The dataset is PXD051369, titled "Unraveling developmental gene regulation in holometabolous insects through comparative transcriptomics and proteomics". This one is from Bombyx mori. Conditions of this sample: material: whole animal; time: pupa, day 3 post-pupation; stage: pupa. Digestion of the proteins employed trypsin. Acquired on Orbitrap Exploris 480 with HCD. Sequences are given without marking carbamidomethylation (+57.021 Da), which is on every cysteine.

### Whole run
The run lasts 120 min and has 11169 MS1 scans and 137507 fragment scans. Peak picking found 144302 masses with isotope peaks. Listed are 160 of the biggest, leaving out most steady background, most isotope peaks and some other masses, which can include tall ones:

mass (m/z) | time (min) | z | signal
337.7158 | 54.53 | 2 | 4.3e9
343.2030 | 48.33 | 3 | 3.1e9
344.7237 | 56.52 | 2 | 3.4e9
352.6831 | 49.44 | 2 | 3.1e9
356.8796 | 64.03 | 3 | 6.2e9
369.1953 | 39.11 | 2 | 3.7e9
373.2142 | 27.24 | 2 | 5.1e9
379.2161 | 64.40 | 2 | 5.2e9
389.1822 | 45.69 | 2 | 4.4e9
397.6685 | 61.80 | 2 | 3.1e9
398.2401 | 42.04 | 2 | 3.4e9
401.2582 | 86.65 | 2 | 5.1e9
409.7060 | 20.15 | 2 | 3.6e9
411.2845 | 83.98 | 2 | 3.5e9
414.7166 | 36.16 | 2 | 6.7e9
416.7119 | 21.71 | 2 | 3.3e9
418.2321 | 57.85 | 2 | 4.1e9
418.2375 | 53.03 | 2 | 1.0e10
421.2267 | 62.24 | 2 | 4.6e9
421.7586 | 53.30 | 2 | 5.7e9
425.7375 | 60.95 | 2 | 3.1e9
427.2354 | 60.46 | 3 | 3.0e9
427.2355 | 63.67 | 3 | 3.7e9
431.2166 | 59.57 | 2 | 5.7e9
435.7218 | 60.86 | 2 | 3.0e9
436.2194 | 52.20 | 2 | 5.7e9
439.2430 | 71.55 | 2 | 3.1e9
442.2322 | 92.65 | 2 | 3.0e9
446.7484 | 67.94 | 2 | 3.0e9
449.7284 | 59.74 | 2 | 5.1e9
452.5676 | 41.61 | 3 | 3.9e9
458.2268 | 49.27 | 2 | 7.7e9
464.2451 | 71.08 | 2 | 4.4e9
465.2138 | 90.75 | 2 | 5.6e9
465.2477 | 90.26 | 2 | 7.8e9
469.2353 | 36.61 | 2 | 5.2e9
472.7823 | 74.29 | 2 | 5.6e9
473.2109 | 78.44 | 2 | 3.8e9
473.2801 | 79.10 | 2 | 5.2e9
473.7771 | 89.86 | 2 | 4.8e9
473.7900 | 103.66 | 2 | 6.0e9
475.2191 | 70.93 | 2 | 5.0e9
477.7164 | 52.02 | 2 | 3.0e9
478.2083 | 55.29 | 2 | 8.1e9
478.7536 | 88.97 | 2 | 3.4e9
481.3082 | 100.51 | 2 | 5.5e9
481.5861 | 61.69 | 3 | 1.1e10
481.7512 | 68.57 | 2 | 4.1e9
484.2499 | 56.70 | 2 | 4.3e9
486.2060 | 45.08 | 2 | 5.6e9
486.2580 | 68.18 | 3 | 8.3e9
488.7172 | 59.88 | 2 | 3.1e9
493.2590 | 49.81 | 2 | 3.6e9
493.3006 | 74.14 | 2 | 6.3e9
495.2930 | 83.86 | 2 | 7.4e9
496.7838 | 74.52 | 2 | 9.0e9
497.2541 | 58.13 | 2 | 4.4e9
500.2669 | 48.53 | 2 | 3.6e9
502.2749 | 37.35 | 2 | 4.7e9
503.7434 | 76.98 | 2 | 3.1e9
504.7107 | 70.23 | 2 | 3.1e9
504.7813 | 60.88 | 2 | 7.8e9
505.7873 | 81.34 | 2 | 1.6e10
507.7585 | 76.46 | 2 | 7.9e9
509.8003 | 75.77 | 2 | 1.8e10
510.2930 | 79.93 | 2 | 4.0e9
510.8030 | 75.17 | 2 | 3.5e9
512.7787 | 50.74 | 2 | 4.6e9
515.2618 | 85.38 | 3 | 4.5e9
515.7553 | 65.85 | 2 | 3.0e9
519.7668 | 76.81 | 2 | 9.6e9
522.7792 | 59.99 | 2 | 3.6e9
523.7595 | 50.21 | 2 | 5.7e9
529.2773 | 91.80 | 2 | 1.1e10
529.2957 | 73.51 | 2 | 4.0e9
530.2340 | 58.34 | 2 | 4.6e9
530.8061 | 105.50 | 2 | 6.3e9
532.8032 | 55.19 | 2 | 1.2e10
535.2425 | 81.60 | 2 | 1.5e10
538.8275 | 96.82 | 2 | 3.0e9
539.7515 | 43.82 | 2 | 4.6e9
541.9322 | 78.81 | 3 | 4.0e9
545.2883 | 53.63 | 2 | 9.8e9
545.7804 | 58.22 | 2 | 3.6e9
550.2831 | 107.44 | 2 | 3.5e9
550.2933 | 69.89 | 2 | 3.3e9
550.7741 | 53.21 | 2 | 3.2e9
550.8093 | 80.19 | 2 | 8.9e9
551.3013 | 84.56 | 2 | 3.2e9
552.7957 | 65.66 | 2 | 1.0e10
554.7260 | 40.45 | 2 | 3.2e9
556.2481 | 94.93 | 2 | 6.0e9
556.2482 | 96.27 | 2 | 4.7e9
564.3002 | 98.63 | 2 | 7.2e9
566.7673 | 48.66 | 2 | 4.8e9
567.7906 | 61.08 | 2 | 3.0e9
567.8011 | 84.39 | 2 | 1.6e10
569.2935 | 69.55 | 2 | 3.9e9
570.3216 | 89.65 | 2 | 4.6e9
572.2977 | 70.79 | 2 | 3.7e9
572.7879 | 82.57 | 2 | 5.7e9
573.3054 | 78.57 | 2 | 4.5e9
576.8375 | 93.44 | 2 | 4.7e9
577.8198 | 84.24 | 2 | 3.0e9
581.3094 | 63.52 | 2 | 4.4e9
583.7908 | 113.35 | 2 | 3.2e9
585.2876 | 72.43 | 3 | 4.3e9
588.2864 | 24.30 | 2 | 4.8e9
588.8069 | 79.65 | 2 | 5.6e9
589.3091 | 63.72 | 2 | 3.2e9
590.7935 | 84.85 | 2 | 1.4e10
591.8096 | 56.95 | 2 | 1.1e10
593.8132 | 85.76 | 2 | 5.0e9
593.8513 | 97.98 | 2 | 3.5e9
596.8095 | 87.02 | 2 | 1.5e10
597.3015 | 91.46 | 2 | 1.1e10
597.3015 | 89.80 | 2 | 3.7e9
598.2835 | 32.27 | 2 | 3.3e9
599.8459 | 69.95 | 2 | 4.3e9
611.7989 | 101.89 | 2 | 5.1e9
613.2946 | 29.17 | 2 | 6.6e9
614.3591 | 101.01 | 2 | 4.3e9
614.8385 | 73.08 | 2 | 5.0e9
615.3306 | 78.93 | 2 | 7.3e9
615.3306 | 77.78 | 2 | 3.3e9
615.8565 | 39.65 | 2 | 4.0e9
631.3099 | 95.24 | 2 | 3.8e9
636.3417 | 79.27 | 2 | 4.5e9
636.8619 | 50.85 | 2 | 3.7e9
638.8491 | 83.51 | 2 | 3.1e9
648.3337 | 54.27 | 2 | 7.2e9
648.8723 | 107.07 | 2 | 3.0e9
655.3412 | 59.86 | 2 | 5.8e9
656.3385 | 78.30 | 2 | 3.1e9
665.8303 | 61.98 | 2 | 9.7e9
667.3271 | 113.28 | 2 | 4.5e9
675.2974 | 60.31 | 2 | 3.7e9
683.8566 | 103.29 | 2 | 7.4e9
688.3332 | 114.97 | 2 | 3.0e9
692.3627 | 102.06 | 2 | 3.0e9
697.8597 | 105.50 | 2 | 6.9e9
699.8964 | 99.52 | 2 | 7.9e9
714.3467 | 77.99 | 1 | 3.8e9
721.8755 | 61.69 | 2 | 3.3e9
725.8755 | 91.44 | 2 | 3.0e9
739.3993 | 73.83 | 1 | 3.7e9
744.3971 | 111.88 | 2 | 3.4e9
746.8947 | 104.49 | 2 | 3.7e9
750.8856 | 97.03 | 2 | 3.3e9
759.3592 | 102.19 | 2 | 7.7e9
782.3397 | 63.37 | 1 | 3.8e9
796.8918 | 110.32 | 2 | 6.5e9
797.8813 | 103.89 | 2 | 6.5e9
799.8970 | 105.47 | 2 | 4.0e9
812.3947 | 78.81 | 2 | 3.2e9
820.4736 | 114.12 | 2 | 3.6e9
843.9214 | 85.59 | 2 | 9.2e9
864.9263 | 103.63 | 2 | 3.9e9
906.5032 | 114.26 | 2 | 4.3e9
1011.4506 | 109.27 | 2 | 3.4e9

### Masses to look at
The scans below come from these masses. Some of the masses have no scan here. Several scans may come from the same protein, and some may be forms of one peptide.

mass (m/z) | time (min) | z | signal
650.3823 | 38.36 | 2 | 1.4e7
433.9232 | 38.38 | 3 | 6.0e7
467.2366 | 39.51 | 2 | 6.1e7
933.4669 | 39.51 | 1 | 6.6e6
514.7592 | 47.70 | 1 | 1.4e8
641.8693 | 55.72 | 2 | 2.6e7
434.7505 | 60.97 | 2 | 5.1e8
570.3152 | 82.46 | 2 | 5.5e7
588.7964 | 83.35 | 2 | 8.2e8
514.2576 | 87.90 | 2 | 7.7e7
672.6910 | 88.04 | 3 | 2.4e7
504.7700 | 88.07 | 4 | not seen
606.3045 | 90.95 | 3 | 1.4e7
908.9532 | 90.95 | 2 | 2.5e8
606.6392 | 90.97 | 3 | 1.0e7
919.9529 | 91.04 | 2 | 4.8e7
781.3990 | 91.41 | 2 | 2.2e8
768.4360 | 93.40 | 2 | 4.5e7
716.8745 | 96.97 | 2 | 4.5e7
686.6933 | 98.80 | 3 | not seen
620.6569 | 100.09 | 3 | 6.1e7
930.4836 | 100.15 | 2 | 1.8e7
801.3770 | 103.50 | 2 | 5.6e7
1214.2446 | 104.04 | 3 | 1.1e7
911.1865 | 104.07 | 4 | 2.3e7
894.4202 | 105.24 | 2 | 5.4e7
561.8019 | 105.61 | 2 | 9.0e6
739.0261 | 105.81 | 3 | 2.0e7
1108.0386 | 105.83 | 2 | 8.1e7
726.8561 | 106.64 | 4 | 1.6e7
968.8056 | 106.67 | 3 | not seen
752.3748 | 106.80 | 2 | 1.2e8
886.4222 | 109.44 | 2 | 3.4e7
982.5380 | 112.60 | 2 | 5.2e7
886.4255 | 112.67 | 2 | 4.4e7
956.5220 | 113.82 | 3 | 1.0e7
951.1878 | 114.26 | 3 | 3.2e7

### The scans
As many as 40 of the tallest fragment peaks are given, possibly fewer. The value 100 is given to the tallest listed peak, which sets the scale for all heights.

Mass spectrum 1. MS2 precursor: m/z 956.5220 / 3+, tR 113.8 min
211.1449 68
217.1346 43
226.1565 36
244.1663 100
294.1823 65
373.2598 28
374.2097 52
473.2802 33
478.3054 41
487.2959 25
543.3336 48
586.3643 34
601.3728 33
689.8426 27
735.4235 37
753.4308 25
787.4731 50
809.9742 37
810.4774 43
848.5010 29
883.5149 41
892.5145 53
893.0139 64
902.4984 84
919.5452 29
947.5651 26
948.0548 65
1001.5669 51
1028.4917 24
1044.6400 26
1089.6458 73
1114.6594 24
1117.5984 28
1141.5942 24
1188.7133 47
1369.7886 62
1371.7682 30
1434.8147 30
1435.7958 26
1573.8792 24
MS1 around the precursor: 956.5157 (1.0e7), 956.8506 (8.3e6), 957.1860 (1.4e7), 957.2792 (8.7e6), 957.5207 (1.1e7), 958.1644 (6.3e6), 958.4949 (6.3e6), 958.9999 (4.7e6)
Matched peaks: 211.1449 b2, 226.1565 y2-H2O, 244.1663 y2, 374.2097 PLY internal, 473.2802 PLYV internal, 487.2959 b4, 586.3643 b5, 735.4235 y7, 848.5010 y8, 919.5452 y9, 1089.6458 y11, 1117.5984 b10, 1141.5942 y22++, 1188.7133 y12
Suggested sequence: IPLYVFGPETNM(ox)TSIVGLALGHSPIPK, probable

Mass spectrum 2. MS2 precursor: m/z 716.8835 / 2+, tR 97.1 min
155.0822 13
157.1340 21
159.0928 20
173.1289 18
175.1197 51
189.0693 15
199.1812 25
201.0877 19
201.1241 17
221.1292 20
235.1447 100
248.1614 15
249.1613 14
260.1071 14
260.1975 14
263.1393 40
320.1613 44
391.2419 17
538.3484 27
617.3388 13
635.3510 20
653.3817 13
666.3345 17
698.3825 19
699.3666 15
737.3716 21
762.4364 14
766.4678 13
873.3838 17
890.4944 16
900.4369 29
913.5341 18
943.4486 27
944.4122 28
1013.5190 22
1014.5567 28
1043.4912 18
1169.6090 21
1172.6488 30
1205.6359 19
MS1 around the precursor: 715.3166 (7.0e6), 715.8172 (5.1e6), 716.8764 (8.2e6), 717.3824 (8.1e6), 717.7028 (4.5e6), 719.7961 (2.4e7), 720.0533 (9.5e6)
Matched peaks: 175.1197 y1, 538.3484 y4, 635.3510 y11++, 653.3817 y5, 766.4678 y6, 913.5341 y7, 1014.5567 y8, 1172.6488 y10
Suggested sequence: YPGTTFIDHLLR, secure
Probably mixed in: YVGVLYAGMMVTK [z=2] - 248.1614 y2, 263.1393 b2, 320.1613 b3, 666.3345 y6, 737.3716 y7, 900.4369 y8, 1013.5190 y9, 1169.6090 y11

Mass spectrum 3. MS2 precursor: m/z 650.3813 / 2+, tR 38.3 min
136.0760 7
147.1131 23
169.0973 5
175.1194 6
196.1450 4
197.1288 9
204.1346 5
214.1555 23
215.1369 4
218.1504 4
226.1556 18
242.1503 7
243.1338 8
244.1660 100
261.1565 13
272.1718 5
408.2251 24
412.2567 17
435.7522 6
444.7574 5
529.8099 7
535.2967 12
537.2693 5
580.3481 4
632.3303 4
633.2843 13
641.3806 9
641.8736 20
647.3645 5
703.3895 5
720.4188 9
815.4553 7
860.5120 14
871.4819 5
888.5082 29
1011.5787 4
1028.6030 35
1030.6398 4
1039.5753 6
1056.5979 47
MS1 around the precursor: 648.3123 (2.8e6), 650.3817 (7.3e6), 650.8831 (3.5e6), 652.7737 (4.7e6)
Matched peaks: 147.1131 y1, 169.0973 PA internal, 214.1555 a2, 226.1556 y2-H2O, 242.1503 b2, 244.1660 y2, 412.2567 y4, 435.7522 b8-H2O++, 444.7574 b8++, 529.8099 y10++, 580.3481 y6, 641.3806 p-H2O++, 641.8736 p-NH3++, 647.3645 PRPQPA internal, 703.3895 b6-NH3, 720.4188 b6, 860.5120 a8, 871.4819 b8-NH3, 888.5082 b8, 1028.6030 a10, 1039.5753 b10-NH3, 1056.5979 b10
Suggested sequence: QLPRPQPAPAPK, probable

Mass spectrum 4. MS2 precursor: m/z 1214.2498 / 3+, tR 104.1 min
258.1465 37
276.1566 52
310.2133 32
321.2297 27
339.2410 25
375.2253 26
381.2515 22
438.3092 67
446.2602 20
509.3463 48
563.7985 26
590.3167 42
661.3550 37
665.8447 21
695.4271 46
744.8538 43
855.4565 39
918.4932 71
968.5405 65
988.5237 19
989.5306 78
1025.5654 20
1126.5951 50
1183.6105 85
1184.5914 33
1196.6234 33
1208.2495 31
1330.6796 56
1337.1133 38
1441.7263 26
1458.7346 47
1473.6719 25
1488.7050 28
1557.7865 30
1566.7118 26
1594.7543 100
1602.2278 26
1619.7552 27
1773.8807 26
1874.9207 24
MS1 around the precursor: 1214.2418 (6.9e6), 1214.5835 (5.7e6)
Matched peaks: 258.1465 y2-H2O, 276.1566 y2, 310.2133 PLV internal, 321.2297 b3-H2O, 339.2410 b3, 375.2253 y3, 381.2515 PLVA internal, 438.3092 b4, 446.2602 y4, 509.3463 b5, 590.3167 y6, 661.3550 y7, 665.8447 y14++, 695.4271 b6, 744.8538 b13++, 855.4565 b7, 918.4932 y10, 968.5405 b8, 989.5306 y11, 1025.5654 b9, 1183.6105 y13, 1208.2495 p-H2O+++, 1330.6796 y14, 1337.1133 y26++, 1441.7263 y15-NH3, 1458.7346 y15, 1473.6719 y28++, 1488.7050 b13, 1566.7118 y29++, 1602.2278 y30++, 1619.7552 b14, 1773.8807 y18, 1874.9207 y19
Suggested sequence: KPLVAWCIGTCSDMFTSEVQFGHAGSLAGSAVEK, secure

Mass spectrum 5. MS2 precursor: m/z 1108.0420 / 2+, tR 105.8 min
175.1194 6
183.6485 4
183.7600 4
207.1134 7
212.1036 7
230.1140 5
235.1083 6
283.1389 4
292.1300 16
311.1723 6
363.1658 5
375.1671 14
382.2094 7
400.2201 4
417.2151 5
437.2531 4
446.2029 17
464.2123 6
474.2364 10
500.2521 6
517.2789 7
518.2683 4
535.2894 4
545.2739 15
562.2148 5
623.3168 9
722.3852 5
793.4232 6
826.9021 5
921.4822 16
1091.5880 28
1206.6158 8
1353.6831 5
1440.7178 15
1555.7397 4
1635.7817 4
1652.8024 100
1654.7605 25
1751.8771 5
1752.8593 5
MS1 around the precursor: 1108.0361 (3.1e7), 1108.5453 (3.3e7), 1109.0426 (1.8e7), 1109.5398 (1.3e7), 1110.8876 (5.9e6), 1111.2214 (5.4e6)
Matched peaks: 175.1194 y1, 207.1134 a2, 212.1036 GAT-H2O internal, 230.1140 GAT internal, 235.1083 b2, 292.1300 b3, 363.1658 b4, 437.2531 y3, 446.2029 b5-H2O, 464.2123 b5, 545.2739 b6-H2O, 562.2148 PDSFD internal, 623.3168 y5, 722.3852 y6, 793.4232 y7, 826.9021 y16++, 921.4822 y9, 1091.5880 y11, 1206.6158 y12, 1353.6831 y13, 1440.7178 y14, 1555.7397 y15, 1635.7817 y16-NH3, 1652.8024 y16, 1751.8771 y17
Suggested sequence: AYGATVPDSFDGLGAAVGEVYR, secure

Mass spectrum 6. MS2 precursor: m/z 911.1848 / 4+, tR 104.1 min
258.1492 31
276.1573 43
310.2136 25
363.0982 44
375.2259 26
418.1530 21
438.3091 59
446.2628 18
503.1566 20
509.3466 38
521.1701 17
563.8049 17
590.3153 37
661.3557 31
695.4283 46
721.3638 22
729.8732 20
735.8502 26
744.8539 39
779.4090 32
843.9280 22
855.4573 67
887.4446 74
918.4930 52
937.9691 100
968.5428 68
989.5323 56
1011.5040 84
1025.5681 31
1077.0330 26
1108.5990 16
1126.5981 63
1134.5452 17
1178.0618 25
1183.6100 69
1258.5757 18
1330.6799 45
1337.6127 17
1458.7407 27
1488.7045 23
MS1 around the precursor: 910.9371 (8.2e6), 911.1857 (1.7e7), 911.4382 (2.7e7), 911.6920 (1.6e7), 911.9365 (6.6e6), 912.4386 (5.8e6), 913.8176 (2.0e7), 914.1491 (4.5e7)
Matched peaks: 258.1492 y2-H2O, 276.1573 y2, 310.2136 PLV internal, 363.0982 CSD internal, 375.2259 y3, 418.1530 AWC internal, 438.3091 b4, 446.2628 y4, 509.3466 b5, 563.8049 b10++, 590.3153 y6, 661.3557 y7, 695.4283 b6, 721.3638 y15-NH3++, 729.8732 y15++, 735.8502 b13-H2O++, 744.8539 b13++, 779.4090 y16++, 843.9280 y17++, 855.4573 b7, 887.4446 y18++, 918.4930 y10, 937.9691 y19++, 968.5428 b8, 989.5323 y11, 1011.5040 y20++, 1025.5681 b9, 1077.0330 y21++, 1108.5990 b10-H2O, 1134.5452 y22++, 1178.0618 y23++, 1183.6100 y13, 1330.6799 y14, 1458.7407 y15, 1488.7045 b13
Suggested sequence: KPLVAWCIGTCSDMFTSEVQFGHAGSLAGSAVEK isolated at M+1, secure

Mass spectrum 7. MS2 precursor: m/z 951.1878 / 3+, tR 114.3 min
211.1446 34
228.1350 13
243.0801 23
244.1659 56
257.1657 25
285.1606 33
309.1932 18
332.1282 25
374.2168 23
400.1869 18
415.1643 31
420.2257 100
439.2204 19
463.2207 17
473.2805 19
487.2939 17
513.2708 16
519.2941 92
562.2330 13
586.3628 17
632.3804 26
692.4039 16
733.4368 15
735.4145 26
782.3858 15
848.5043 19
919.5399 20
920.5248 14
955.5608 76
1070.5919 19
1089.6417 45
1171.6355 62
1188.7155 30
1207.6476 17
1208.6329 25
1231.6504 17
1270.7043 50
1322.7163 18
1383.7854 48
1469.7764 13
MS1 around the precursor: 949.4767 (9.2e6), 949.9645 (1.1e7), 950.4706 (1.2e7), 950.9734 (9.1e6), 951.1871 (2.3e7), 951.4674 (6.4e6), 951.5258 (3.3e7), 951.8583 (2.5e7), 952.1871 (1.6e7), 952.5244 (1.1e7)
Relative to scan 1, this peptide measures about 16.00 Da lighter. Shared peaks include that scan's b4, b5, y2, y7, y8, y9, y11 and y12.
Matched peaks: 211.1446 b2, 244.1659 y2, 473.2805 PLYV internal, 487.2939 b4, 586.3628 b5, 733.4368 b6, 735.4145 y7, 848.5043 y8, 919.5399 y9, 1089.6417 y11, 1188.7155 y12, 1231.6504 b11
Suggested sequence: IPLYVFGPETNMTSIVGLALGHSPIPK, probable

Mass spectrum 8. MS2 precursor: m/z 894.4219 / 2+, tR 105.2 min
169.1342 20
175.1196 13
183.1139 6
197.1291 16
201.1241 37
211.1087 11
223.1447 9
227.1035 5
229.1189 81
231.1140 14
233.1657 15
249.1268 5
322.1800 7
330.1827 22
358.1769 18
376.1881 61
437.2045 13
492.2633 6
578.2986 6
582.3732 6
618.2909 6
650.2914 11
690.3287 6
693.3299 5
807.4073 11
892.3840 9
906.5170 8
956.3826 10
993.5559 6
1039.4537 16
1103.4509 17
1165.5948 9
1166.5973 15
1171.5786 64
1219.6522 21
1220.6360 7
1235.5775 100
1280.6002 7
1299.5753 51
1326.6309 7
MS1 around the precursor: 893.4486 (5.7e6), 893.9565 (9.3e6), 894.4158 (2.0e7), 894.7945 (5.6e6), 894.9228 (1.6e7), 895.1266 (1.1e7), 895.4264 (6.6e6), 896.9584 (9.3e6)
Matched peaks: 169.1342 PV-CO internal, 175.1196 y1, 197.1291 PV internal, 201.1241 a2, 211.1087 b2-H2O, 229.1189 b2, 358.1769 b3-H2O, 376.1881 b3, 492.2633 y4, 618.2909 y11-CH4SO++, 650.2914 y11++, 690.3287 y6-CH4SO, 892.3840 y8-CH4SO, 956.3826 y8, 1039.4537 y9-CH4SO, 1103.4509 y9, 1235.5775 y11-CH4SO, 1299.5753 y11
Suggested sequence: EVFIPVFSDM(ox)DVAM(ox)R, secure

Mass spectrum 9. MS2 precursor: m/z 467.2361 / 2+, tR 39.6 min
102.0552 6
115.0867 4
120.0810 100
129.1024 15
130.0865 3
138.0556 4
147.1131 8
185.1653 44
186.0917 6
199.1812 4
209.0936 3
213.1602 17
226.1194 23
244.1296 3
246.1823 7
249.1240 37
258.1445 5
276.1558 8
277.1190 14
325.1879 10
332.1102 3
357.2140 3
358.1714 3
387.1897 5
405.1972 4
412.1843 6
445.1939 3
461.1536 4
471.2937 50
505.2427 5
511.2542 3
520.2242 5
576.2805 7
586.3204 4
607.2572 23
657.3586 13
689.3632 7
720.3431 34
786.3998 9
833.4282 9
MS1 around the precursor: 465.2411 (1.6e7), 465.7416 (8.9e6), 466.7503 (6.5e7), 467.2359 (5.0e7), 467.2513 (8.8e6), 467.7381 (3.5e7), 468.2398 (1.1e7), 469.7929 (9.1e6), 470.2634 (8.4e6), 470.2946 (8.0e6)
Matched peaks: 102.0552 imm. E, 120.0810 imm. F, 129.1024 y1-H2O, 130.0865 y1-NH3, 147.1131 y1, 226.1194 PQ internal, 246.1823 y2, 249.1240 a2, 277.1190 b2, 325.1879 PQV internal, 357.2140 y3-NH3, 412.1843 ADPQ internal, 471.2937 y4, 586.3204 y5, 657.3586 y6, 786.3998 y7
Suggested sequence: FEADPQVK, probable

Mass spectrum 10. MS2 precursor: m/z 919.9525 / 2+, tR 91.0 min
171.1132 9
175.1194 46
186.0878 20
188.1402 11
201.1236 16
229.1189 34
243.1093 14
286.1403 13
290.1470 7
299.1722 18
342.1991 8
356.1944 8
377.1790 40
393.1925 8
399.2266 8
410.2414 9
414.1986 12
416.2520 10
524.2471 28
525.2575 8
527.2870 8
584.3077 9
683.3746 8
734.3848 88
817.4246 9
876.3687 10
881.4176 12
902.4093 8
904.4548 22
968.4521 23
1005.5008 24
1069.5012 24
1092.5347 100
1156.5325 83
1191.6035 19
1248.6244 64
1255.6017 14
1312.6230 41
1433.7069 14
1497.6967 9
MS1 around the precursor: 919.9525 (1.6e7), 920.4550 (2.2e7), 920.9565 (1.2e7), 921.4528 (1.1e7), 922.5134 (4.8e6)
Matched peaks: 171.1132 LG internal, 175.1194 y1, 186.0878 GQ internal, 201.1236 a2, 229.1189 b2, 243.1093 GQG internal, 286.1403 DLG internal, 290.1470 y2, 299.1722 LGQ internal, 342.1991 b3, 356.1944 LGQG internal, 377.1790 y3, 399.2266 b4, 414.1986 DLGQ internal, 524.2471 y4, 527.2870 b5, 584.3077 b6, 683.3746 b7, 734.3848 y6, 817.4246 y7-CH4SO, 881.4176 y7, 904.4548 y8-CH4SO, 968.4521 y8, 1005.5008 y9-CH4SO, 1069.5012 y9, 1092.5347 y10-CH4SO, 1156.5325 y10, 1191.6035 y11-CH4SO, 1248.6244 y12-CH4SO, 1255.6017 y11, 1312.6230 y12, 1433.7069 y14-CH4SO, 1497.6967 y14
Suggested sequence: LDLGQGVSTSM(ox)PLFSDR, secure

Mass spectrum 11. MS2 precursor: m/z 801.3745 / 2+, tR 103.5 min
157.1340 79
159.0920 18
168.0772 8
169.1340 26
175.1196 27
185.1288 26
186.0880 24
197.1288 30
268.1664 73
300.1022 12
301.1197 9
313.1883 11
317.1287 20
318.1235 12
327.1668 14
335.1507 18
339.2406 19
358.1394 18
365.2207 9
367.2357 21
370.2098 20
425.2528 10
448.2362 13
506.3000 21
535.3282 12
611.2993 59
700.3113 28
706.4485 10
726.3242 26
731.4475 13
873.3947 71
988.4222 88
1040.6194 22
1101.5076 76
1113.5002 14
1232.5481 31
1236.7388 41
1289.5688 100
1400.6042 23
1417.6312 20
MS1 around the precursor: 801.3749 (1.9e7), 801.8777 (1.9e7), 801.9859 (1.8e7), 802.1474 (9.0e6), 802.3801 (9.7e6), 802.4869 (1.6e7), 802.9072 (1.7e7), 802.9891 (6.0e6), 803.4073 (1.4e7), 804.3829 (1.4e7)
Matched peaks: 157.1340 a2, 175.1196 y1, 185.1288 b2, 186.0880 QG internal, 313.1883 b3, 317.1287 QGM internal, 318.1235 y2-NH3, 335.1507 y2, 370.2098 b4, 448.2362 y3, 611.2993 y4, 700.3113 y11-H2O++, 726.3242 y5, 873.3947 y6, 988.4222 y7, 1101.5076 y8, 1232.5481 y9, 1289.5688 y10, 1400.6042 y11-NH3, 1417.6312 y11
Suggested sequence: AIQGMLDFDYICR, secure

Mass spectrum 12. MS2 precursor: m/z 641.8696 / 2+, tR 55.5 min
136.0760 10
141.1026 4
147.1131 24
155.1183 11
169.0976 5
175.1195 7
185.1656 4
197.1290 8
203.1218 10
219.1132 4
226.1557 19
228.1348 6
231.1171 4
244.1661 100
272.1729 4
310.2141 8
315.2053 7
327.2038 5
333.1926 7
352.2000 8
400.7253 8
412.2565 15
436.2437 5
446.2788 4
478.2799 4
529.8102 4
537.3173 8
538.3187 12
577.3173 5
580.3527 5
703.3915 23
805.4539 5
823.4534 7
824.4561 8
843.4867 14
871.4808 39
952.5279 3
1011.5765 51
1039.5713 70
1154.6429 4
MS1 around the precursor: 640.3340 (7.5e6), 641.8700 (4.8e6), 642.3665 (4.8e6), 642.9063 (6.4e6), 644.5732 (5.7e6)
Relative to scan 3, this peptide measures about 17.02 Da lighter. The peaks in common include scan 3's y1, y2, y4, y6 and y10++. Moved by the same mass, divided by the ion's charge: that scan's b6 to 703.3915, b8 to 871.4808, b8++ to 436.2437, b10 to 1039.5713.
Matched peaks: 141.1026 PA-CO internal, 147.1131 y1, 169.0976 PA internal, 197.1290 a2, 226.1557 y2-H2O, 244.1661 y2, 315.2053 y3, 352.2000 b6++, 400.7253 b7++, 412.2565 y4, 436.2437 b8++, 478.2799 b4, 529.8102 y10++, 580.3527 y6, 703.3915 b6, 805.4539 y8, 843.4867 a8, 871.4808 b8, 1011.5765 a10, 1039.5713 b10
Suggested sequence: (pyro)-QLPRPQPAPAPK, secure

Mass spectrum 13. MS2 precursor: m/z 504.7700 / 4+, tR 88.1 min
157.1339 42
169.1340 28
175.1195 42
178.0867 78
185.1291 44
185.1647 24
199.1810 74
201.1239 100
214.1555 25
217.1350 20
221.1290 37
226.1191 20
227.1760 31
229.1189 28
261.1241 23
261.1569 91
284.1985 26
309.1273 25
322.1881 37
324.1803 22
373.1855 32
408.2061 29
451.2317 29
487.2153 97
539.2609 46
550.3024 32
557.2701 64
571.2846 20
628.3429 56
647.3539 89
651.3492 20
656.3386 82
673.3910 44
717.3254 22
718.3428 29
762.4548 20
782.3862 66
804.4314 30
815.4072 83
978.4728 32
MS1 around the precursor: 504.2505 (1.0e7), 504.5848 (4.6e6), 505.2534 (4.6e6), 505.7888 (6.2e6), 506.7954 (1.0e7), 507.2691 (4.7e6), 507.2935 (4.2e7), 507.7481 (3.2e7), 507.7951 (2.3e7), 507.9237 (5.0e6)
Matched peaks: 284.1985 VAI internal, 373.1855 b3, 408.2061 y7++, 539.2609 b5-H2O, 557.2701 b5, 571.2846 y5, 628.3429 a6, 656.3386 b6, 815.4072 y7, 978.4728 y8
Suggested sequence: RSEPSVVAIVYPFTADHK, probable

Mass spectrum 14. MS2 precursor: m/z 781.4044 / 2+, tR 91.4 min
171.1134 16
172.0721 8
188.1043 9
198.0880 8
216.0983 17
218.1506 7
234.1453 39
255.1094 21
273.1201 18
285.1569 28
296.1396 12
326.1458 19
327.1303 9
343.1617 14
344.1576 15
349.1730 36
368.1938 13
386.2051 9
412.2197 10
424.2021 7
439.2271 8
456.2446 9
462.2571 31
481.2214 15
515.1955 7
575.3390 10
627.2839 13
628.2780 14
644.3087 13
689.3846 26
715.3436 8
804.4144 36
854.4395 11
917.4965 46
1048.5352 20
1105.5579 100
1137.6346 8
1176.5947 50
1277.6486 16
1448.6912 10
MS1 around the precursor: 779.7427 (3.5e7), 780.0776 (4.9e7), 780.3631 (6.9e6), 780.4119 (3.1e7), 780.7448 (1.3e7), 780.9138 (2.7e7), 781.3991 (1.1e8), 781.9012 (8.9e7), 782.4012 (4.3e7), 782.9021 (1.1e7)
Matched peaks: 171.1134 b2, 172.0721 GN internal, 188.1043 NT-CO internal, 198.0880 NT-H2O internal, 216.0983 NT internal, 234.1453 y2, 255.1094 GNT-H2O internal, 273.1201 GNT internal, 285.1569 b3, 343.1617 IDN internal, 344.1576 GNTA internal, 349.1730 y3, 368.1938 b4-H2O, 386.2051 b4, 439.2271 b5-H2O, 456.2446 IDNI internal, 462.2571 y4, 575.3390 y5, 628.2780 b7-NH3, 689.3846 y6, 804.4144 y7, 917.4965 y8, 1048.5352 y9, 1105.5579 y10, 1176.5947 y11, 1277.6486 y12
Suggested sequence: IGNTAGMIDNIIDSK, probable

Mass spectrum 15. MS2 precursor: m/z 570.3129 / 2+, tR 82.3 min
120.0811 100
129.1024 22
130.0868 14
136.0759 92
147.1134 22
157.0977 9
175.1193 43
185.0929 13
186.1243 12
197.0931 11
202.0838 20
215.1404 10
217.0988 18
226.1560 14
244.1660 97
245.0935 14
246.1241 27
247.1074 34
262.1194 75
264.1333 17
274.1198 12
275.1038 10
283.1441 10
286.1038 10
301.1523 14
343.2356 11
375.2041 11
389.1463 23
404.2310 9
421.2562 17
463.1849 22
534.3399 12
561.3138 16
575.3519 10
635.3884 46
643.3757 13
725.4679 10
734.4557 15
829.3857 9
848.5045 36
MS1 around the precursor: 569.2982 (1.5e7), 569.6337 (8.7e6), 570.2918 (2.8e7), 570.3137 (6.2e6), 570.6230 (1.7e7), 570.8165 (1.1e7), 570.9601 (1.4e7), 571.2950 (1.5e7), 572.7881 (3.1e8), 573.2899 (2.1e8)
Matched peaks: 120.0811 imm. F, 136.0759 imm. Y, 175.1193 y1, 215.1404 TI internal, 264.1333 a2, 274.1198 b2-H2O, 275.1038 b2-NH3, 389.1463 b3-NH3, 404.2310 y3-NH3, 421.2562 y3, 534.3399 y4, 561.3138 p-H2O++, 635.3884 y5, 734.4557 y6, 848.5045 y7
Suggested sequence: QYNVTIFVR, secure

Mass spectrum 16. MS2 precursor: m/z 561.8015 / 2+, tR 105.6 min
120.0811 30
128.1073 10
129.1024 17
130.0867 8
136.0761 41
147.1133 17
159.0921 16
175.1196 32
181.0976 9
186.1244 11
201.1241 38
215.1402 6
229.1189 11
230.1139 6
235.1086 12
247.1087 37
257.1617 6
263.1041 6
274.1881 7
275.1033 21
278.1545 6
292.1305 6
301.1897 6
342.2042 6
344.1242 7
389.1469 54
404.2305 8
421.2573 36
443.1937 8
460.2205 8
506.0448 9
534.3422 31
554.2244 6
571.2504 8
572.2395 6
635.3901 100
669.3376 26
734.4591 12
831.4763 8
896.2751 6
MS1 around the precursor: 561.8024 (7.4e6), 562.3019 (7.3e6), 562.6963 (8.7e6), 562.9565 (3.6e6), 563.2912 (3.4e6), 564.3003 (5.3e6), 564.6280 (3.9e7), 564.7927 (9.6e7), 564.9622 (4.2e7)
Against scan 15, this peptide measures about 17.02 Da lighter. The peaks in common include that scan's y1, y3, y4, y5 and y6.
Matched peaks: 120.0811 imm. F, 136.0761 imm. Y, 175.1196 y1, 201.1241 VT internal, 215.1402 TI internal, 247.1087 a2, 257.1617 y2-NH3, 274.1881 y2, 275.1033 b2, 389.1469 b3, 404.2305 y3-NH3, 421.2573 y3, 534.3422 y4, 571.2504 b5-H2O, 572.2395 b5-NH3, 635.3901 y5, 734.4591 y6, 831.4763 y7-NH3
Suggested sequence: (pyro)-QYNVTIFVR, secure

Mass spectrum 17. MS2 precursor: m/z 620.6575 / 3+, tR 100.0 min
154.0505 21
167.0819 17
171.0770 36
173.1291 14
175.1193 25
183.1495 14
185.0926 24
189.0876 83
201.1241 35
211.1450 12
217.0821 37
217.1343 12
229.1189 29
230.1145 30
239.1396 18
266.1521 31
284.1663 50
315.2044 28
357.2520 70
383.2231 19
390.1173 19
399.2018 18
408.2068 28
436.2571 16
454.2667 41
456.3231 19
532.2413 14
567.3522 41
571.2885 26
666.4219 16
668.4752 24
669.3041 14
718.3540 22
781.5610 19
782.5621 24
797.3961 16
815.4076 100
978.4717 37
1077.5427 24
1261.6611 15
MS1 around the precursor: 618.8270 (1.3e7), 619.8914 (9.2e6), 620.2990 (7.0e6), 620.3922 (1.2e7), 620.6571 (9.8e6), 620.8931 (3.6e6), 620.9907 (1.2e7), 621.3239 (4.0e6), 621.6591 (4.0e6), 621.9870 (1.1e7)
Against scan 13, this peptide measures about 156.10 Da lighter. Shared peaks include scan 13's y5, y7, y7++ and y8. Shifted by that mass: scan 13's b3 to 217.0821 (b2 here).
Matched peaks: 189.0876 a2, 217.0821 b2, 399.2018 y3, 408.2068 y7++, 454.2667 PSVVA internal, 532.2413 PFTAD internal, 567.3522 PSVVAI internal, 571.2885 y5, 669.3041 PFTADH internal, 718.3540 y6, 797.3961 y7-H2O, 815.4076 y7, 978.4717 y8, 1077.5427 y9, 1261.6611 y11
Suggested sequence: SEPSVVAIVYPFTADHK, secure
Probably mixed in: LDTQILVVPIK [z=2] - 229.1189 b2, 357.2520 y3, 456.3231 y4, 668.4752 y6, 781.5610 y7

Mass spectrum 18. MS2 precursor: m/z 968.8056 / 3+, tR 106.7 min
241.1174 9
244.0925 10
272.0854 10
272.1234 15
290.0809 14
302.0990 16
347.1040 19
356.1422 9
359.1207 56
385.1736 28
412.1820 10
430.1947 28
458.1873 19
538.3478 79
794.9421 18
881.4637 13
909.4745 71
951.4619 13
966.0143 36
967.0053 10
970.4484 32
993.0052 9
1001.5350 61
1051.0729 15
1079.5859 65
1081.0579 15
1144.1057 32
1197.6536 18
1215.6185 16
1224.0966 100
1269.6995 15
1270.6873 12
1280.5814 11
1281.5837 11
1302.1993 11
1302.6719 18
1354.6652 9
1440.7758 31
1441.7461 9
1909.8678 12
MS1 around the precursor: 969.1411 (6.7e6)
Matched peaks: 244.0925 ADG internal, 272.1234 DGV internal, 290.0809 CE internal, 302.0990 b3, 347.1040 CEG internal, 359.1207 b4, 430.1947 a5, 458.1873 b5, 538.3478 y4, 794.9421 y13++, 909.4745 y16++, 966.0143 y17++, 993.0052 y18-NH3++, 1001.5350 y18++, 1051.0729 y19++, 1079.5859 y20++, 1144.1057 y21++, 1215.6185 y22-NH3++, 1224.0966 y22++, 1269.6995 y11
Suggested sequence: DADGVCEGVAIGGDRYPGTTFIDHLLR, probable

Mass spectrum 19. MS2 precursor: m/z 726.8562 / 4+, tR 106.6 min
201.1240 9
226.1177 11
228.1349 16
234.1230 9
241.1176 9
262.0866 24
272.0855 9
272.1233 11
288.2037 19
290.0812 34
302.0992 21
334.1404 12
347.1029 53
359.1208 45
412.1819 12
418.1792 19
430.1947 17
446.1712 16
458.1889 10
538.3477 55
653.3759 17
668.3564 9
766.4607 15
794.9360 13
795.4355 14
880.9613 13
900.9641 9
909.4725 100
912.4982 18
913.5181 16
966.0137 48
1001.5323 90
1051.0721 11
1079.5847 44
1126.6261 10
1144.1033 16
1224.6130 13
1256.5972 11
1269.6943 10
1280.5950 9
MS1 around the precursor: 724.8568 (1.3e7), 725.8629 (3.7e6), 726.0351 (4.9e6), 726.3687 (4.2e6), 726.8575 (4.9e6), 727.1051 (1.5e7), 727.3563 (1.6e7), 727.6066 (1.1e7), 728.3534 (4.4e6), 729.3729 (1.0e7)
Same neutral mass as scan 18, in a different charge state and at about the same time. Shared peaks include scan 18's y11, y13++, y16++, y17++, y18++, y19++, y20++ and y21++.
Matched peaks: 228.1349 GVA internal, 262.0866 CE-CO internal, 272.1233 DGV internal, 288.2037 y2, 290.0812 CE internal, 302.0992 b3, 347.1029 CEG internal, 359.1208 b4, 430.1947 a5, 446.1712 GVCE internal, 458.1889 b5, 538.3477 y4, 653.3759 y5, 766.4607 y6, 794.9360 y13++, 795.4355 y13++ M+1, 880.9613 y15++, 900.9641 y16-NH3++, 909.4725 y16++, 966.0137 y17++, 1001.5323 y18++, 1051.0721 y19++, 1079.5847 y20++, 1144.1033 y21++, 1269.6943 y11
Suggested sequence: DADGVCEGVAIGGDRYPGTTFIDHLLR, secure

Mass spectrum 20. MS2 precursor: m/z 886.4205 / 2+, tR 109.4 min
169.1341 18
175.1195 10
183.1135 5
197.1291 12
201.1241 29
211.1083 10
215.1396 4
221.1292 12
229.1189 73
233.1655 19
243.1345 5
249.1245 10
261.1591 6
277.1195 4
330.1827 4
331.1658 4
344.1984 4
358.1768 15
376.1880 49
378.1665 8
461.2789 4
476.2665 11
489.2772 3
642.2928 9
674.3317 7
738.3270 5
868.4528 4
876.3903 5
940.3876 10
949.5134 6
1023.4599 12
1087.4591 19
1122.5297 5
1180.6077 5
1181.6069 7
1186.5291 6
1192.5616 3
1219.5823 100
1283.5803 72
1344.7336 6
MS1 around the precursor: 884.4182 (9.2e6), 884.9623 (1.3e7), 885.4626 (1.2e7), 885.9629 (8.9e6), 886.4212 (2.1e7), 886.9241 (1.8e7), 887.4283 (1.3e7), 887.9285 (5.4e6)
Against scan 8, this peptide measures about 16.00 Da lighter. The peaks in common include scan 8's b2, b3 and y1. Moved by the same mass, divided by the ion's charge: scan 8's y4 to 476.2665, y8 to 940.3876, y9 to 1087.4591, y11 to 1283.5803, y11++ to 642.2928.
Matched peaks: 169.1341 PV-CO internal, 175.1195 y1, 197.1291 PV internal, 201.1241 a2, 211.1083 b2-H2O, 229.1189 b2, 233.1655 FI-CO internal, 261.1591 FI internal, 344.1984 PVF internal, 358.1768 b3-H2O, 376.1880 b3, 461.2789 a4, 476.2665 y4, 489.2772 b4, 642.2928 y11++, 674.3317 y6-CH4SO, 738.3270 y6, 876.3903 y8-CH4SO, 940.3876 y8, 1023.4599 y9-CH4SO, 1087.4591 y9, 1122.5297 y10-CH4SO, 1186.5291 y10, 1219.5823 y11-CH4SO, 1283.5803 y11
Suggested sequence: EVFIPVFSDM(ox)DVAMR, secure

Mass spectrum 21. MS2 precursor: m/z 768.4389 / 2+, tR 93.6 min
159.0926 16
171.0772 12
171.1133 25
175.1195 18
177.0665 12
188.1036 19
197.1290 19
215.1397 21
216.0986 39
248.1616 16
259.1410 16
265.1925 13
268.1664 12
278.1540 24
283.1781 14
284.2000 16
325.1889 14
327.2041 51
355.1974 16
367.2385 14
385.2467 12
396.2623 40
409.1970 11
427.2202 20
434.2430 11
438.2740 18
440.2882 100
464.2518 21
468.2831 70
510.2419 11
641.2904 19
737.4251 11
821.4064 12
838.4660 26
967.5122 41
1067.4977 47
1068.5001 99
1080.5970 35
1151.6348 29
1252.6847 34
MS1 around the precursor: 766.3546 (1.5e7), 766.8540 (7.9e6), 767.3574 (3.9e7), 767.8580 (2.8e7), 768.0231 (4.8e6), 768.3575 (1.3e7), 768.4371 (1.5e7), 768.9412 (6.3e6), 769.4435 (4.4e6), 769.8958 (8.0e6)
Matched peaks: 171.1133 b2, 284.2000 b3, 367.2385 b4-H2O, 385.2467 b4, 438.2740 b5-H2O, 737.4251 y6, 838.4660 y7, 967.5122 y8, 1080.5970 y9, 1151.6348 y10, 1252.6847 y11
Suggested sequence: GIITAIETYKDALK, secure

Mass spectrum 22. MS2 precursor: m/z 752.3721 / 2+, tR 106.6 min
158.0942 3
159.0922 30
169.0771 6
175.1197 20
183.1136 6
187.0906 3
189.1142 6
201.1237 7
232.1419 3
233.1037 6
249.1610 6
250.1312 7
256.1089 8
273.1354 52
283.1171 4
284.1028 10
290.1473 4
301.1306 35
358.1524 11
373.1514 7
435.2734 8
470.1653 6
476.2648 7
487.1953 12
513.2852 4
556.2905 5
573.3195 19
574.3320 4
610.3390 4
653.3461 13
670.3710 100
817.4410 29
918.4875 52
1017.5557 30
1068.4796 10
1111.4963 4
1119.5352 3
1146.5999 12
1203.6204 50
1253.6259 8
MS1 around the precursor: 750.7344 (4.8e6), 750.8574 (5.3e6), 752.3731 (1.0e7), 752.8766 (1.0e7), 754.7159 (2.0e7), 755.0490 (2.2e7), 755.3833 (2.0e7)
Matched peaks: 158.0942 y1-NH3, 159.0922 imm. W, 175.1197 y1, 183.1136 VT-H2O internal, 201.1237 VT internal, 232.1419 y2, 273.1354 a2, 283.1171 b2-H2O, 284.1028 b2-NH3, 301.1306 b2, 358.1524 b3, 373.1514 WGE internal, 470.1653 b4-NH3, 476.2648 y4, 487.1953 b4, 556.2905 y5-NH3, 573.3195 y5, 653.3461 y6-NH3, 670.3710 y6, 817.4410 y7, 918.4875 y8, 1017.5557 y9, 1146.5999 y10, 1203.6204 y11
Suggested sequence: NWGEVTFPPPFGR, secure

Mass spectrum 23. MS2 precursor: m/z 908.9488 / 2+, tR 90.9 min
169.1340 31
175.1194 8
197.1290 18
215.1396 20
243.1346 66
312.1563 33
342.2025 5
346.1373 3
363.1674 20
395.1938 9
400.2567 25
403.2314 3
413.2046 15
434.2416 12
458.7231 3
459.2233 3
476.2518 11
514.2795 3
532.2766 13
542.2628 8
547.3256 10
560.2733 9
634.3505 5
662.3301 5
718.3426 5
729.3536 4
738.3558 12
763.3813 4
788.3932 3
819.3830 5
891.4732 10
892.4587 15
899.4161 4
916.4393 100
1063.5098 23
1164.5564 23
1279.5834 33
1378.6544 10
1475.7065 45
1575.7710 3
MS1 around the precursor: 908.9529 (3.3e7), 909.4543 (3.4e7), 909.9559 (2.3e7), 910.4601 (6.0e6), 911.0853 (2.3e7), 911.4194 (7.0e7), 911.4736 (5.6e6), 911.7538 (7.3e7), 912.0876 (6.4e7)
Matched peaks: 169.1340 VP-CO internal, 175.1194 y1, 197.1290 VP internal, 215.1396 a2, 243.1346 b2, 312.1563 PVD internal, 342.2025 b3, 403.2314 y3, 413.2046 PVDT internal, 458.7231 y8++, 459.2233 y8++ M+1, 532.2766 y4, 560.2733 PVDTF internal, 718.3426 y6, 729.3536 y13-H2O++, 738.3558 y13++, 819.3830 y7, 899.4161 y8-NH3, 916.4393 y8, 1063.5098 y9, 1164.5564 y10, 1279.5834 y11, 1378.6544 y12, 1475.7065 y13
Suggested sequence: LEVPVDTFPTGEEVER, secure

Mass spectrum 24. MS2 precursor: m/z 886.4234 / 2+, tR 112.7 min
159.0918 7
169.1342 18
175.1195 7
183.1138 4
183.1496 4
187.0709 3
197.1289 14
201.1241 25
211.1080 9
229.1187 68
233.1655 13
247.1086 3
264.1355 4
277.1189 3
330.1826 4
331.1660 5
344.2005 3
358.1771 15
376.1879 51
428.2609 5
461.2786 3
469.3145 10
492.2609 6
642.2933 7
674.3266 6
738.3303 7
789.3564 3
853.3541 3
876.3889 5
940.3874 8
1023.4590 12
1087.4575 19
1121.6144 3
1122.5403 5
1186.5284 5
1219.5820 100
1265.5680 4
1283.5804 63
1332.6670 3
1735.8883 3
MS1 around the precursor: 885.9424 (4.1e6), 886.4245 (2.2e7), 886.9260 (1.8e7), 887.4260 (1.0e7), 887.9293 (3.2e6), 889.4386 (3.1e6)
Same precursor as scan 20, but 3 min later. A modification may sit on another residue here, which would move the fragments between the two sites. Shared peaks include that scan's b3, y1, y6, y8, y9, y10, y11 and y11++.
Matched peaks: 169.1342 PV-CO internal, 175.1195 y1, 197.1289 PV internal, 201.1241 a2, 211.1080 b2-H2O, 229.1187 b2, 344.2005 PVF internal, 358.1771 b3-H2O, 376.1879 b3, 428.2609 y4-CH4SO, 492.2609 y4, 642.2933 y11++, 674.3266 y6-CH4SO, 738.3303 y6, 789.3564 y7-CH4SO, 853.3541 y7, 876.3889 y8-CH4SO, 940.3874 y8, 1023.4590 y9-CH4SO, 1087.4575 y9, 1186.5284 y10, 1219.5820 y11-CH4SO, 1265.5680 y11-H2O, 1283.5804 y11, 1332.6670 y12-CH4SO
Suggested sequence: EVFIPVFSDMDVAM(ox)R, probable

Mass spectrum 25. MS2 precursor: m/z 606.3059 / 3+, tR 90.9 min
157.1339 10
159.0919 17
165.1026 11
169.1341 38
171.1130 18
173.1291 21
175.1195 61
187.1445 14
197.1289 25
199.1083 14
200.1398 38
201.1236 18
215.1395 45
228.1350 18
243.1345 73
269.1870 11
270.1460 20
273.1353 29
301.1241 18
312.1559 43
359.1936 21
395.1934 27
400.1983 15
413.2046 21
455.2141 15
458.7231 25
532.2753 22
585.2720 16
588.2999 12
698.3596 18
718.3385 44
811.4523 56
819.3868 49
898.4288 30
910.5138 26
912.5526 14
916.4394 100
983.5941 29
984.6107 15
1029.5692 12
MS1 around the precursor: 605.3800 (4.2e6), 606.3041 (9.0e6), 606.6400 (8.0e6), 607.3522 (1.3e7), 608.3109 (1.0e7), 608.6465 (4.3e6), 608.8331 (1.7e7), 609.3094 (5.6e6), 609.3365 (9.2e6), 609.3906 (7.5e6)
The same neutral mass as scan 23, in a different charge state and at about the same time. The peaks in common include that scan's b2, y1, y4, y6, y7, y8 and y8++.
Matched peaks: 169.1341 VP-CO internal, 171.1130 PT-CO internal, 175.1195 y1, 197.1289 VP internal, 199.1083 PT internal, 215.1395 a2, 243.1345 b2, 312.1559 PVD internal, 413.2046 PVDT internal, 458.7231 y8++, 532.2753 y4, 718.3385 y6, 819.3868 y7, 898.4288 y8-H2O, 916.4394 y8
Suggested sequence: LEVPVDTFPTGEEVER, probable

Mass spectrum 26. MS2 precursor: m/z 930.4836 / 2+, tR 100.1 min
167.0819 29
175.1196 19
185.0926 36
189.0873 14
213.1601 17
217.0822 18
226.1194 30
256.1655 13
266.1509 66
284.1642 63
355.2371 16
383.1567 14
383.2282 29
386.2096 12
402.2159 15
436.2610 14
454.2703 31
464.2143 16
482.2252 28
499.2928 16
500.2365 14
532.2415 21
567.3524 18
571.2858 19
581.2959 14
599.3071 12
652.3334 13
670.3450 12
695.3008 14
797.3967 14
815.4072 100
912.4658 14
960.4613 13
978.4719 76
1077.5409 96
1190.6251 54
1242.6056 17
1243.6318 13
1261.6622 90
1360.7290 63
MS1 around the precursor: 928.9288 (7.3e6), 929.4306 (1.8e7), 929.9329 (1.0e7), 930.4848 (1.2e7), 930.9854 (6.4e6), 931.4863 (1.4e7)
Same neutral mass as scan 17, at another charge and at about the same time. Shared peaks include that scan's b2, y5, y7, y8, y9 and y11.
Matched peaks: 167.0819 PS-H2O internal, 185.0926 PS internal, 189.0873 a2, 213.1601 IV internal, 217.0822 b2, 266.1509 PSV-H2O internal, 284.1642 PSV internal, 383.1567 b4-H2O, 383.2282 PSVV internal, 454.2703 PSVVA internal, 482.2252 b5-H2O, 500.2365 b5, 532.2415 PFTAD internal, 567.3524 PSVVAI internal, 571.2858 y5, 581.2959 b6-H2O, 599.3071 b6, 652.3334 b7-H2O, 670.3450 b7, 797.3967 y7-H2O, 815.4072 y7, 960.4613 y8-H2O, 978.4719 y8, 1077.5409 y9, 1190.6251 y10, 1261.6622 y11, 1360.7290 y12
Suggested sequence: SEPSVVAIVYPFTADHK, secure

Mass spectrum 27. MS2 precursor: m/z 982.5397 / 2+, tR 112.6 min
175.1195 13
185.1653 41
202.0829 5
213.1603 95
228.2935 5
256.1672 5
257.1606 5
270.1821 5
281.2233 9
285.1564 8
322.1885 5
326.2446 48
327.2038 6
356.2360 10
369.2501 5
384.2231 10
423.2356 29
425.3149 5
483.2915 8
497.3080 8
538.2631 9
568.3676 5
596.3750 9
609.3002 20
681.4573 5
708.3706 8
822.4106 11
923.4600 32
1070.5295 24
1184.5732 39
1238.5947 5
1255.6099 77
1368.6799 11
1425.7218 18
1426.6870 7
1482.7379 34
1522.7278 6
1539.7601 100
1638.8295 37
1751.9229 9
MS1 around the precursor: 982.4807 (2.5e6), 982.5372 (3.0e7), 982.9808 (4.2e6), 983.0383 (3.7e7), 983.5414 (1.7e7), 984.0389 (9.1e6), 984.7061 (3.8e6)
Matched peaks: 175.1195 y1, 185.1653 a2, 213.1603 b2, 270.1821 IVG internal, 285.1564 NVA internal, 322.1885 y2, 326.2446 b3, 327.2038 IVGG internal, 423.2356 y3, 425.3149 b4, 538.2631 y4, 596.3750 b7, 609.3002 y5, 708.3706 y6, 822.4106 y7, 923.4600 y8, 1070.5295 y9, 1184.5732 y10, 1238.5947 y11-NH3, 1255.6099 y11, 1425.7218 y13, 1482.7379 y14, 1522.7278 y15-NH3, 1539.7601 y15, 1638.8295 y16, 1751.9229 y17
Suggested sequence: VLIVGGGIANFTNVADTFR, secure

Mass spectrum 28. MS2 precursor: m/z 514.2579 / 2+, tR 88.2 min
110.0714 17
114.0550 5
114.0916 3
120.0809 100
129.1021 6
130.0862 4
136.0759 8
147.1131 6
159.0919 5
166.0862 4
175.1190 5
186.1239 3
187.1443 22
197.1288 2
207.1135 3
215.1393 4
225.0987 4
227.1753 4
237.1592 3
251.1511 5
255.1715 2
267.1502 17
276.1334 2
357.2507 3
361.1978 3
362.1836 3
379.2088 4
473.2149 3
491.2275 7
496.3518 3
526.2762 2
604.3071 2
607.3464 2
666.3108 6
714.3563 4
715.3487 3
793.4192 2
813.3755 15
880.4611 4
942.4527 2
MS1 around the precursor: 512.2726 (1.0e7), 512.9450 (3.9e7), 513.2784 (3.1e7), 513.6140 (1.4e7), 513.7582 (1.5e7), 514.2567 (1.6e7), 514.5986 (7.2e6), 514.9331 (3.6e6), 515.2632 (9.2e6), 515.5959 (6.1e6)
Matched peaks: 120.0809 imm. F, 175.1190 y1, 187.1443 a2, 197.1288 b2-H2O, 215.1393 b2, 666.3108 y5, 813.3755 y6
Suggested sequence: TIFSLMCR, probable

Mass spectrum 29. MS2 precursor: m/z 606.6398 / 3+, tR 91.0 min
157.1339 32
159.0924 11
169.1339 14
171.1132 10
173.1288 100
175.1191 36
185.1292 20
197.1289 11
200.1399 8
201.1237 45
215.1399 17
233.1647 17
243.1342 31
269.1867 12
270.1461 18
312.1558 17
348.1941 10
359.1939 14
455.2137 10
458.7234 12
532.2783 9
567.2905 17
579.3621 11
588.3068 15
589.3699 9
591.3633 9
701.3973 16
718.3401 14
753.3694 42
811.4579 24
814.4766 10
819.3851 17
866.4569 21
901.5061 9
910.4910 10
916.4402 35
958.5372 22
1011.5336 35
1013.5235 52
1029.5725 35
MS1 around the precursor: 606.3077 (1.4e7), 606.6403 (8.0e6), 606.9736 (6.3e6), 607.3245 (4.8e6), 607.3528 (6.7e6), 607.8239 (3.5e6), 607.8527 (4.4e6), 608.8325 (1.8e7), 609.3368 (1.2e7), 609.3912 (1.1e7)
Matched peaks: 175.1191 y1, 215.1399 a2, 243.1342 b2, 458.7234 y8++, 532.2783 y4, 718.3401 y6, 819.3851 y7, 916.4402 y8
Suggested sequence: LEVPVDTFPTGEEVER isolated at M+1, probable

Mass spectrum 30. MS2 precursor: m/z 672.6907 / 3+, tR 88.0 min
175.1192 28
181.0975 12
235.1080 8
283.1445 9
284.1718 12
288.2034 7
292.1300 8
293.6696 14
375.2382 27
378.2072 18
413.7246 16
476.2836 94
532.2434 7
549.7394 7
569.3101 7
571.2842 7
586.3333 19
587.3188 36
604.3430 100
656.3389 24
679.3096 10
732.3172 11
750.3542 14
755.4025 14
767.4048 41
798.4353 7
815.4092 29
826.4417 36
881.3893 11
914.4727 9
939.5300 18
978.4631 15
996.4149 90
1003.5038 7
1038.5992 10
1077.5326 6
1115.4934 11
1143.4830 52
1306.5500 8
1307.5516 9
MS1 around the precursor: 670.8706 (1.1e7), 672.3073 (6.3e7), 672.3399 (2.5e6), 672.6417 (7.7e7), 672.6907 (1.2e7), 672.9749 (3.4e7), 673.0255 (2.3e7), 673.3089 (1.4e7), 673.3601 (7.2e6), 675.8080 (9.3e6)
The same neutral mass as scan 13, in a different charge state and at about the same time. The peaks in common include that scan's b6, y5, y7 and y8.
Matched peaks: 284.1718 y2, 378.2072 b7++, 413.7246 b8++, 532.2434 PFTAD internal, 571.2842 y5, 656.3389 b6, 755.4025 b7, 815.4092 y7, 826.4417 b8, 939.5300 b9, 978.4631 y8, 1038.5992 b10, 1077.5326 y9
Suggested sequence: RSEPSVVAIVYPFTADHK, probable

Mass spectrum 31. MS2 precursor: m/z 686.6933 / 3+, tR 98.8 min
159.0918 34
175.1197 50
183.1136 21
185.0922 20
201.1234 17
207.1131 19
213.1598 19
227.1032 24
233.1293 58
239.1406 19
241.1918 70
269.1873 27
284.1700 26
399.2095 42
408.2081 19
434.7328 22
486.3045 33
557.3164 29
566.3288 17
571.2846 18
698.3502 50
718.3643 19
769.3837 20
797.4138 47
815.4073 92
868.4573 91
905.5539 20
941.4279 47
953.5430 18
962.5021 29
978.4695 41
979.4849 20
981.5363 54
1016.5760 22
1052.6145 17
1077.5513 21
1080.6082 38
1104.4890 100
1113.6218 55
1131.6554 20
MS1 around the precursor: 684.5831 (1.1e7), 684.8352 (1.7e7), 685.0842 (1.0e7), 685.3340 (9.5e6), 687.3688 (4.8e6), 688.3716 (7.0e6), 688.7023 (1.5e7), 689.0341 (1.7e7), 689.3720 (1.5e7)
Matched peaks: 185.0922 PS internal, 213.1598 IV internal, 227.1032 EP internal, 284.1700 y2, 399.2095 b7++, 408.2081 y7++, 434.7328 b8++, 571.2846 y5, 698.3502 b6, 718.3643 y6, 797.4138 b7, 815.4073 y7, 868.4573 b8, 953.5430 a9, 978.4695 y8, 981.5363 b9, 1052.6145 a10, 1077.5513 y9, 1080.6082 b10
Suggested sequence: (ac)-RSEPSVVAIVYPFTADHK, uncertain

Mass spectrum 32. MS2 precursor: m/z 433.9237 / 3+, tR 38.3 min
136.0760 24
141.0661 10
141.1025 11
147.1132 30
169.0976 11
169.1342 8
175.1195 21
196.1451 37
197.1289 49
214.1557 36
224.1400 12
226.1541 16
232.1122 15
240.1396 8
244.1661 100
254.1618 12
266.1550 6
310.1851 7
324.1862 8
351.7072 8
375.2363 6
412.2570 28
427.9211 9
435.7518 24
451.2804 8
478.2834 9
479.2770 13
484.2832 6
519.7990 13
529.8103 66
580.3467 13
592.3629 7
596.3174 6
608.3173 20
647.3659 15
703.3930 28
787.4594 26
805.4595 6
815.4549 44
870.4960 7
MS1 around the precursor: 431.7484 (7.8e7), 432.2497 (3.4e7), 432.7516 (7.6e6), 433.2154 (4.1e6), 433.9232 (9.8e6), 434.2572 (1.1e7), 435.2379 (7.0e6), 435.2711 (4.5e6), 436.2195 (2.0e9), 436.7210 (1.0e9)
Same neutral mass as scan 3, in a different charge state and at about the same time. Shared peaks include scan 3's y1, y2, y4, y6 and y10++.
Matched peaks: 141.1025 PA-CO internal, 147.1132 y1, 169.0976 PA internal, 214.1557 a2, 224.1400 b2-H2O, 226.1541 y2-H2O, 244.1661 y2, 254.1618 PR internal, 351.7072 b6-H2O++, 412.2570 y4, 427.9211 p-H2O+++, 435.7518 b8-H2O++, 478.2834 b4-NH3, 479.2770 PRPQ internal, 484.2832 b9-H2O++, 519.7990 b10-H2O++, 529.8103 y10++, 580.3467 y6, 592.3629 b5, 647.3659 PRPQPA internal, 703.3930 b6-NH3, 805.4595 y8, 870.4960 b8-H2O
Suggested sequence: QLPRPQPAPAPK, secure

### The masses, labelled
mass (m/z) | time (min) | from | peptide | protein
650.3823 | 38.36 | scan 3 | QLPRPQPAPAPK | ATP-citrate synthase (A0A8R2R5N8)
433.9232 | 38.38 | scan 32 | QLPRPQPAPAPK | ATP-citrate synthase (A0A8R2R5N8)
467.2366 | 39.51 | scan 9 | FEADPQVK | ATP-citrate synthase (A0A8R2R5N8)
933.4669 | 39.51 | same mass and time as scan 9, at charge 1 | FEADPQVK | ATP-citrate synthase (A0A8R2R5N8)
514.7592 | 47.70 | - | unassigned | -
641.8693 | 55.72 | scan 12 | (pyro)-QLPRPQPAPAPK | ATP-citrate synthase (A0A8R2R5N8)
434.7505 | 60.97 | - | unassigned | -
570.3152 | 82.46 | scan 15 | QYNVTIFVR | ATP-citrate synthase (A0A8R2R5N8)
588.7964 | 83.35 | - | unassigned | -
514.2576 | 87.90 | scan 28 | TIFSLMCR | ATP-citrate synthase (A0A8R2R5N8)
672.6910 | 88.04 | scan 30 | RSEPSVVAIVYPFTADHK | ATP-citrate synthase (A0A8R2R5N8)
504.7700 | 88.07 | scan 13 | RSEPSVVAIVYPFTADHK | ATP-citrate synthase (A0A8R2R5N8)
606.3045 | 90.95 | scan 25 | LEVPVDTFPTGEEVER | ATP-citrate synthase (A0A8R2R5N8)
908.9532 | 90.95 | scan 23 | LEVPVDTFPTGEEVER | ATP-citrate synthase (A0A8R2R5N8)
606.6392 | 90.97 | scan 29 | LEVPVDTFPTGEEVER isolated at M+1 | ATP-citrate synthase (A0A8R2R5N8)
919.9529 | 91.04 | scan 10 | LDLGQGVSTSM(ox)PLFSDR | ATP-citrate synthase (A0A8R2R5N8)
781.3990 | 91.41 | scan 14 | IGNTAGMIDNIIDSK | ATP-citrate synthase (A0A8R2R5N8)
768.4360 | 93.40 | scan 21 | GIITAIETYKDALK | ATP-citrate synthase (A0A8R2R5N8)
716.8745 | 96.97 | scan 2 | YPGTTFIDHLLR | ATP-citrate synthase (A0A8R2R5N8)
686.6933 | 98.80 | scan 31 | (ac)-RSEPSVVAIVYPFTADHK (only a guess) | ATP-citrate synthase (A0A8R2R5N8), if the peptide is right
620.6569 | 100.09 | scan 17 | SEPSVVAIVYPFTADHK | ATP-citrate synthase (A0A8R2R5N8)
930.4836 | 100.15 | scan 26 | SEPSVVAIVYPFTADHK | ATP-citrate synthase (A0A8R2R5N8)
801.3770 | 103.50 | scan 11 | AIQGMLDFDYICR | ATP-citrate synthase (A0A8R2R5N8)
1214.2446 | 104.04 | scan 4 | KPLVAWCIGTCSDMFTSEVQFGHAGSLAGSAVEK | ATP-citrate synthase (A0A8R2R5N8)
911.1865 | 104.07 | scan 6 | KPLVAWCIGTCSDMFTSEVQFGHAGSLAGSAVEK isolated at M+1 | ATP-citrate synthase (A0A8R2R5N8)
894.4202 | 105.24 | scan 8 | EVFIPVFSDM(ox)DVAM(ox)R | ATP-citrate synthase (A0A8R2R5N8)
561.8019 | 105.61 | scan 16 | (pyro)-QYNVTIFVR | ATP-citrate synthase (A0A8R2R5N8)
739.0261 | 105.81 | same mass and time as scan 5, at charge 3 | AYGATVPDSFDGLGAAVGEVYR | ATP-citrate synthase (A0A8R2R5N8)
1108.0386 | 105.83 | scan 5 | AYGATVPDSFDGLGAAVGEVYR | ATP-citrate synthase (A0A8R2R5N8)
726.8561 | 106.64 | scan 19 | DADGVCEGVAIGGDRYPGTTFIDHLLR | ATP-citrate synthase (A0A8R2R5N8)
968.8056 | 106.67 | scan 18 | DADGVCEGVAIGGDRYPGTTFIDHLLR | ATP-citrate synthase (A0A8R2R5N8)
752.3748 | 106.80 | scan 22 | NWGEVTFPPPFGR | ATP-citrate synthase (A0A8R2R5N8)
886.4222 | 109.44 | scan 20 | EVFIPVFSDM(ox)DVAMR | ATP-citrate synthase (A0A8R2R5N8)
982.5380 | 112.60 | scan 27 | VLIVGGGIANFTNVADTFR | ATP-citrate synthase (A0A8R2R5N8)
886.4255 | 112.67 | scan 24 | EVFIPVFSDMDVAM(ox)R | ATP-citrate synthase (A0A8R2R5N8)
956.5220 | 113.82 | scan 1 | IPLYVFGPETNM(ox)TSIVGLALGHSPIPK | ATP-citrate synthase (A0A8R2R5N8)
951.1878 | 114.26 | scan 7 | IPLYVFGPETNMTSIVGLALGHSPIPK | ATP-citrate synthase (A0A8R2R5N8)

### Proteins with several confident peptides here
- Scans 1, 2, 3, 4, 5, 6, 7, 8, 9, 10, 11, 12, 13, 14, 15, 16, 17, 18, 19, 20, 21, 22, 23, 24, 25, 26, 27, 28, 29, 30 and 32: 19 peptides of ATP-citrate synthase (A0A8R2R5N8). These scans cover residues 151-166, 232-244, 322-329, 337-378, 400-426, 436-447, 469-485, 497-527, 536-550, 625-639, 666-700, 727-760 and 770-791 of its 1087 residues. Scan 31 may belong here too.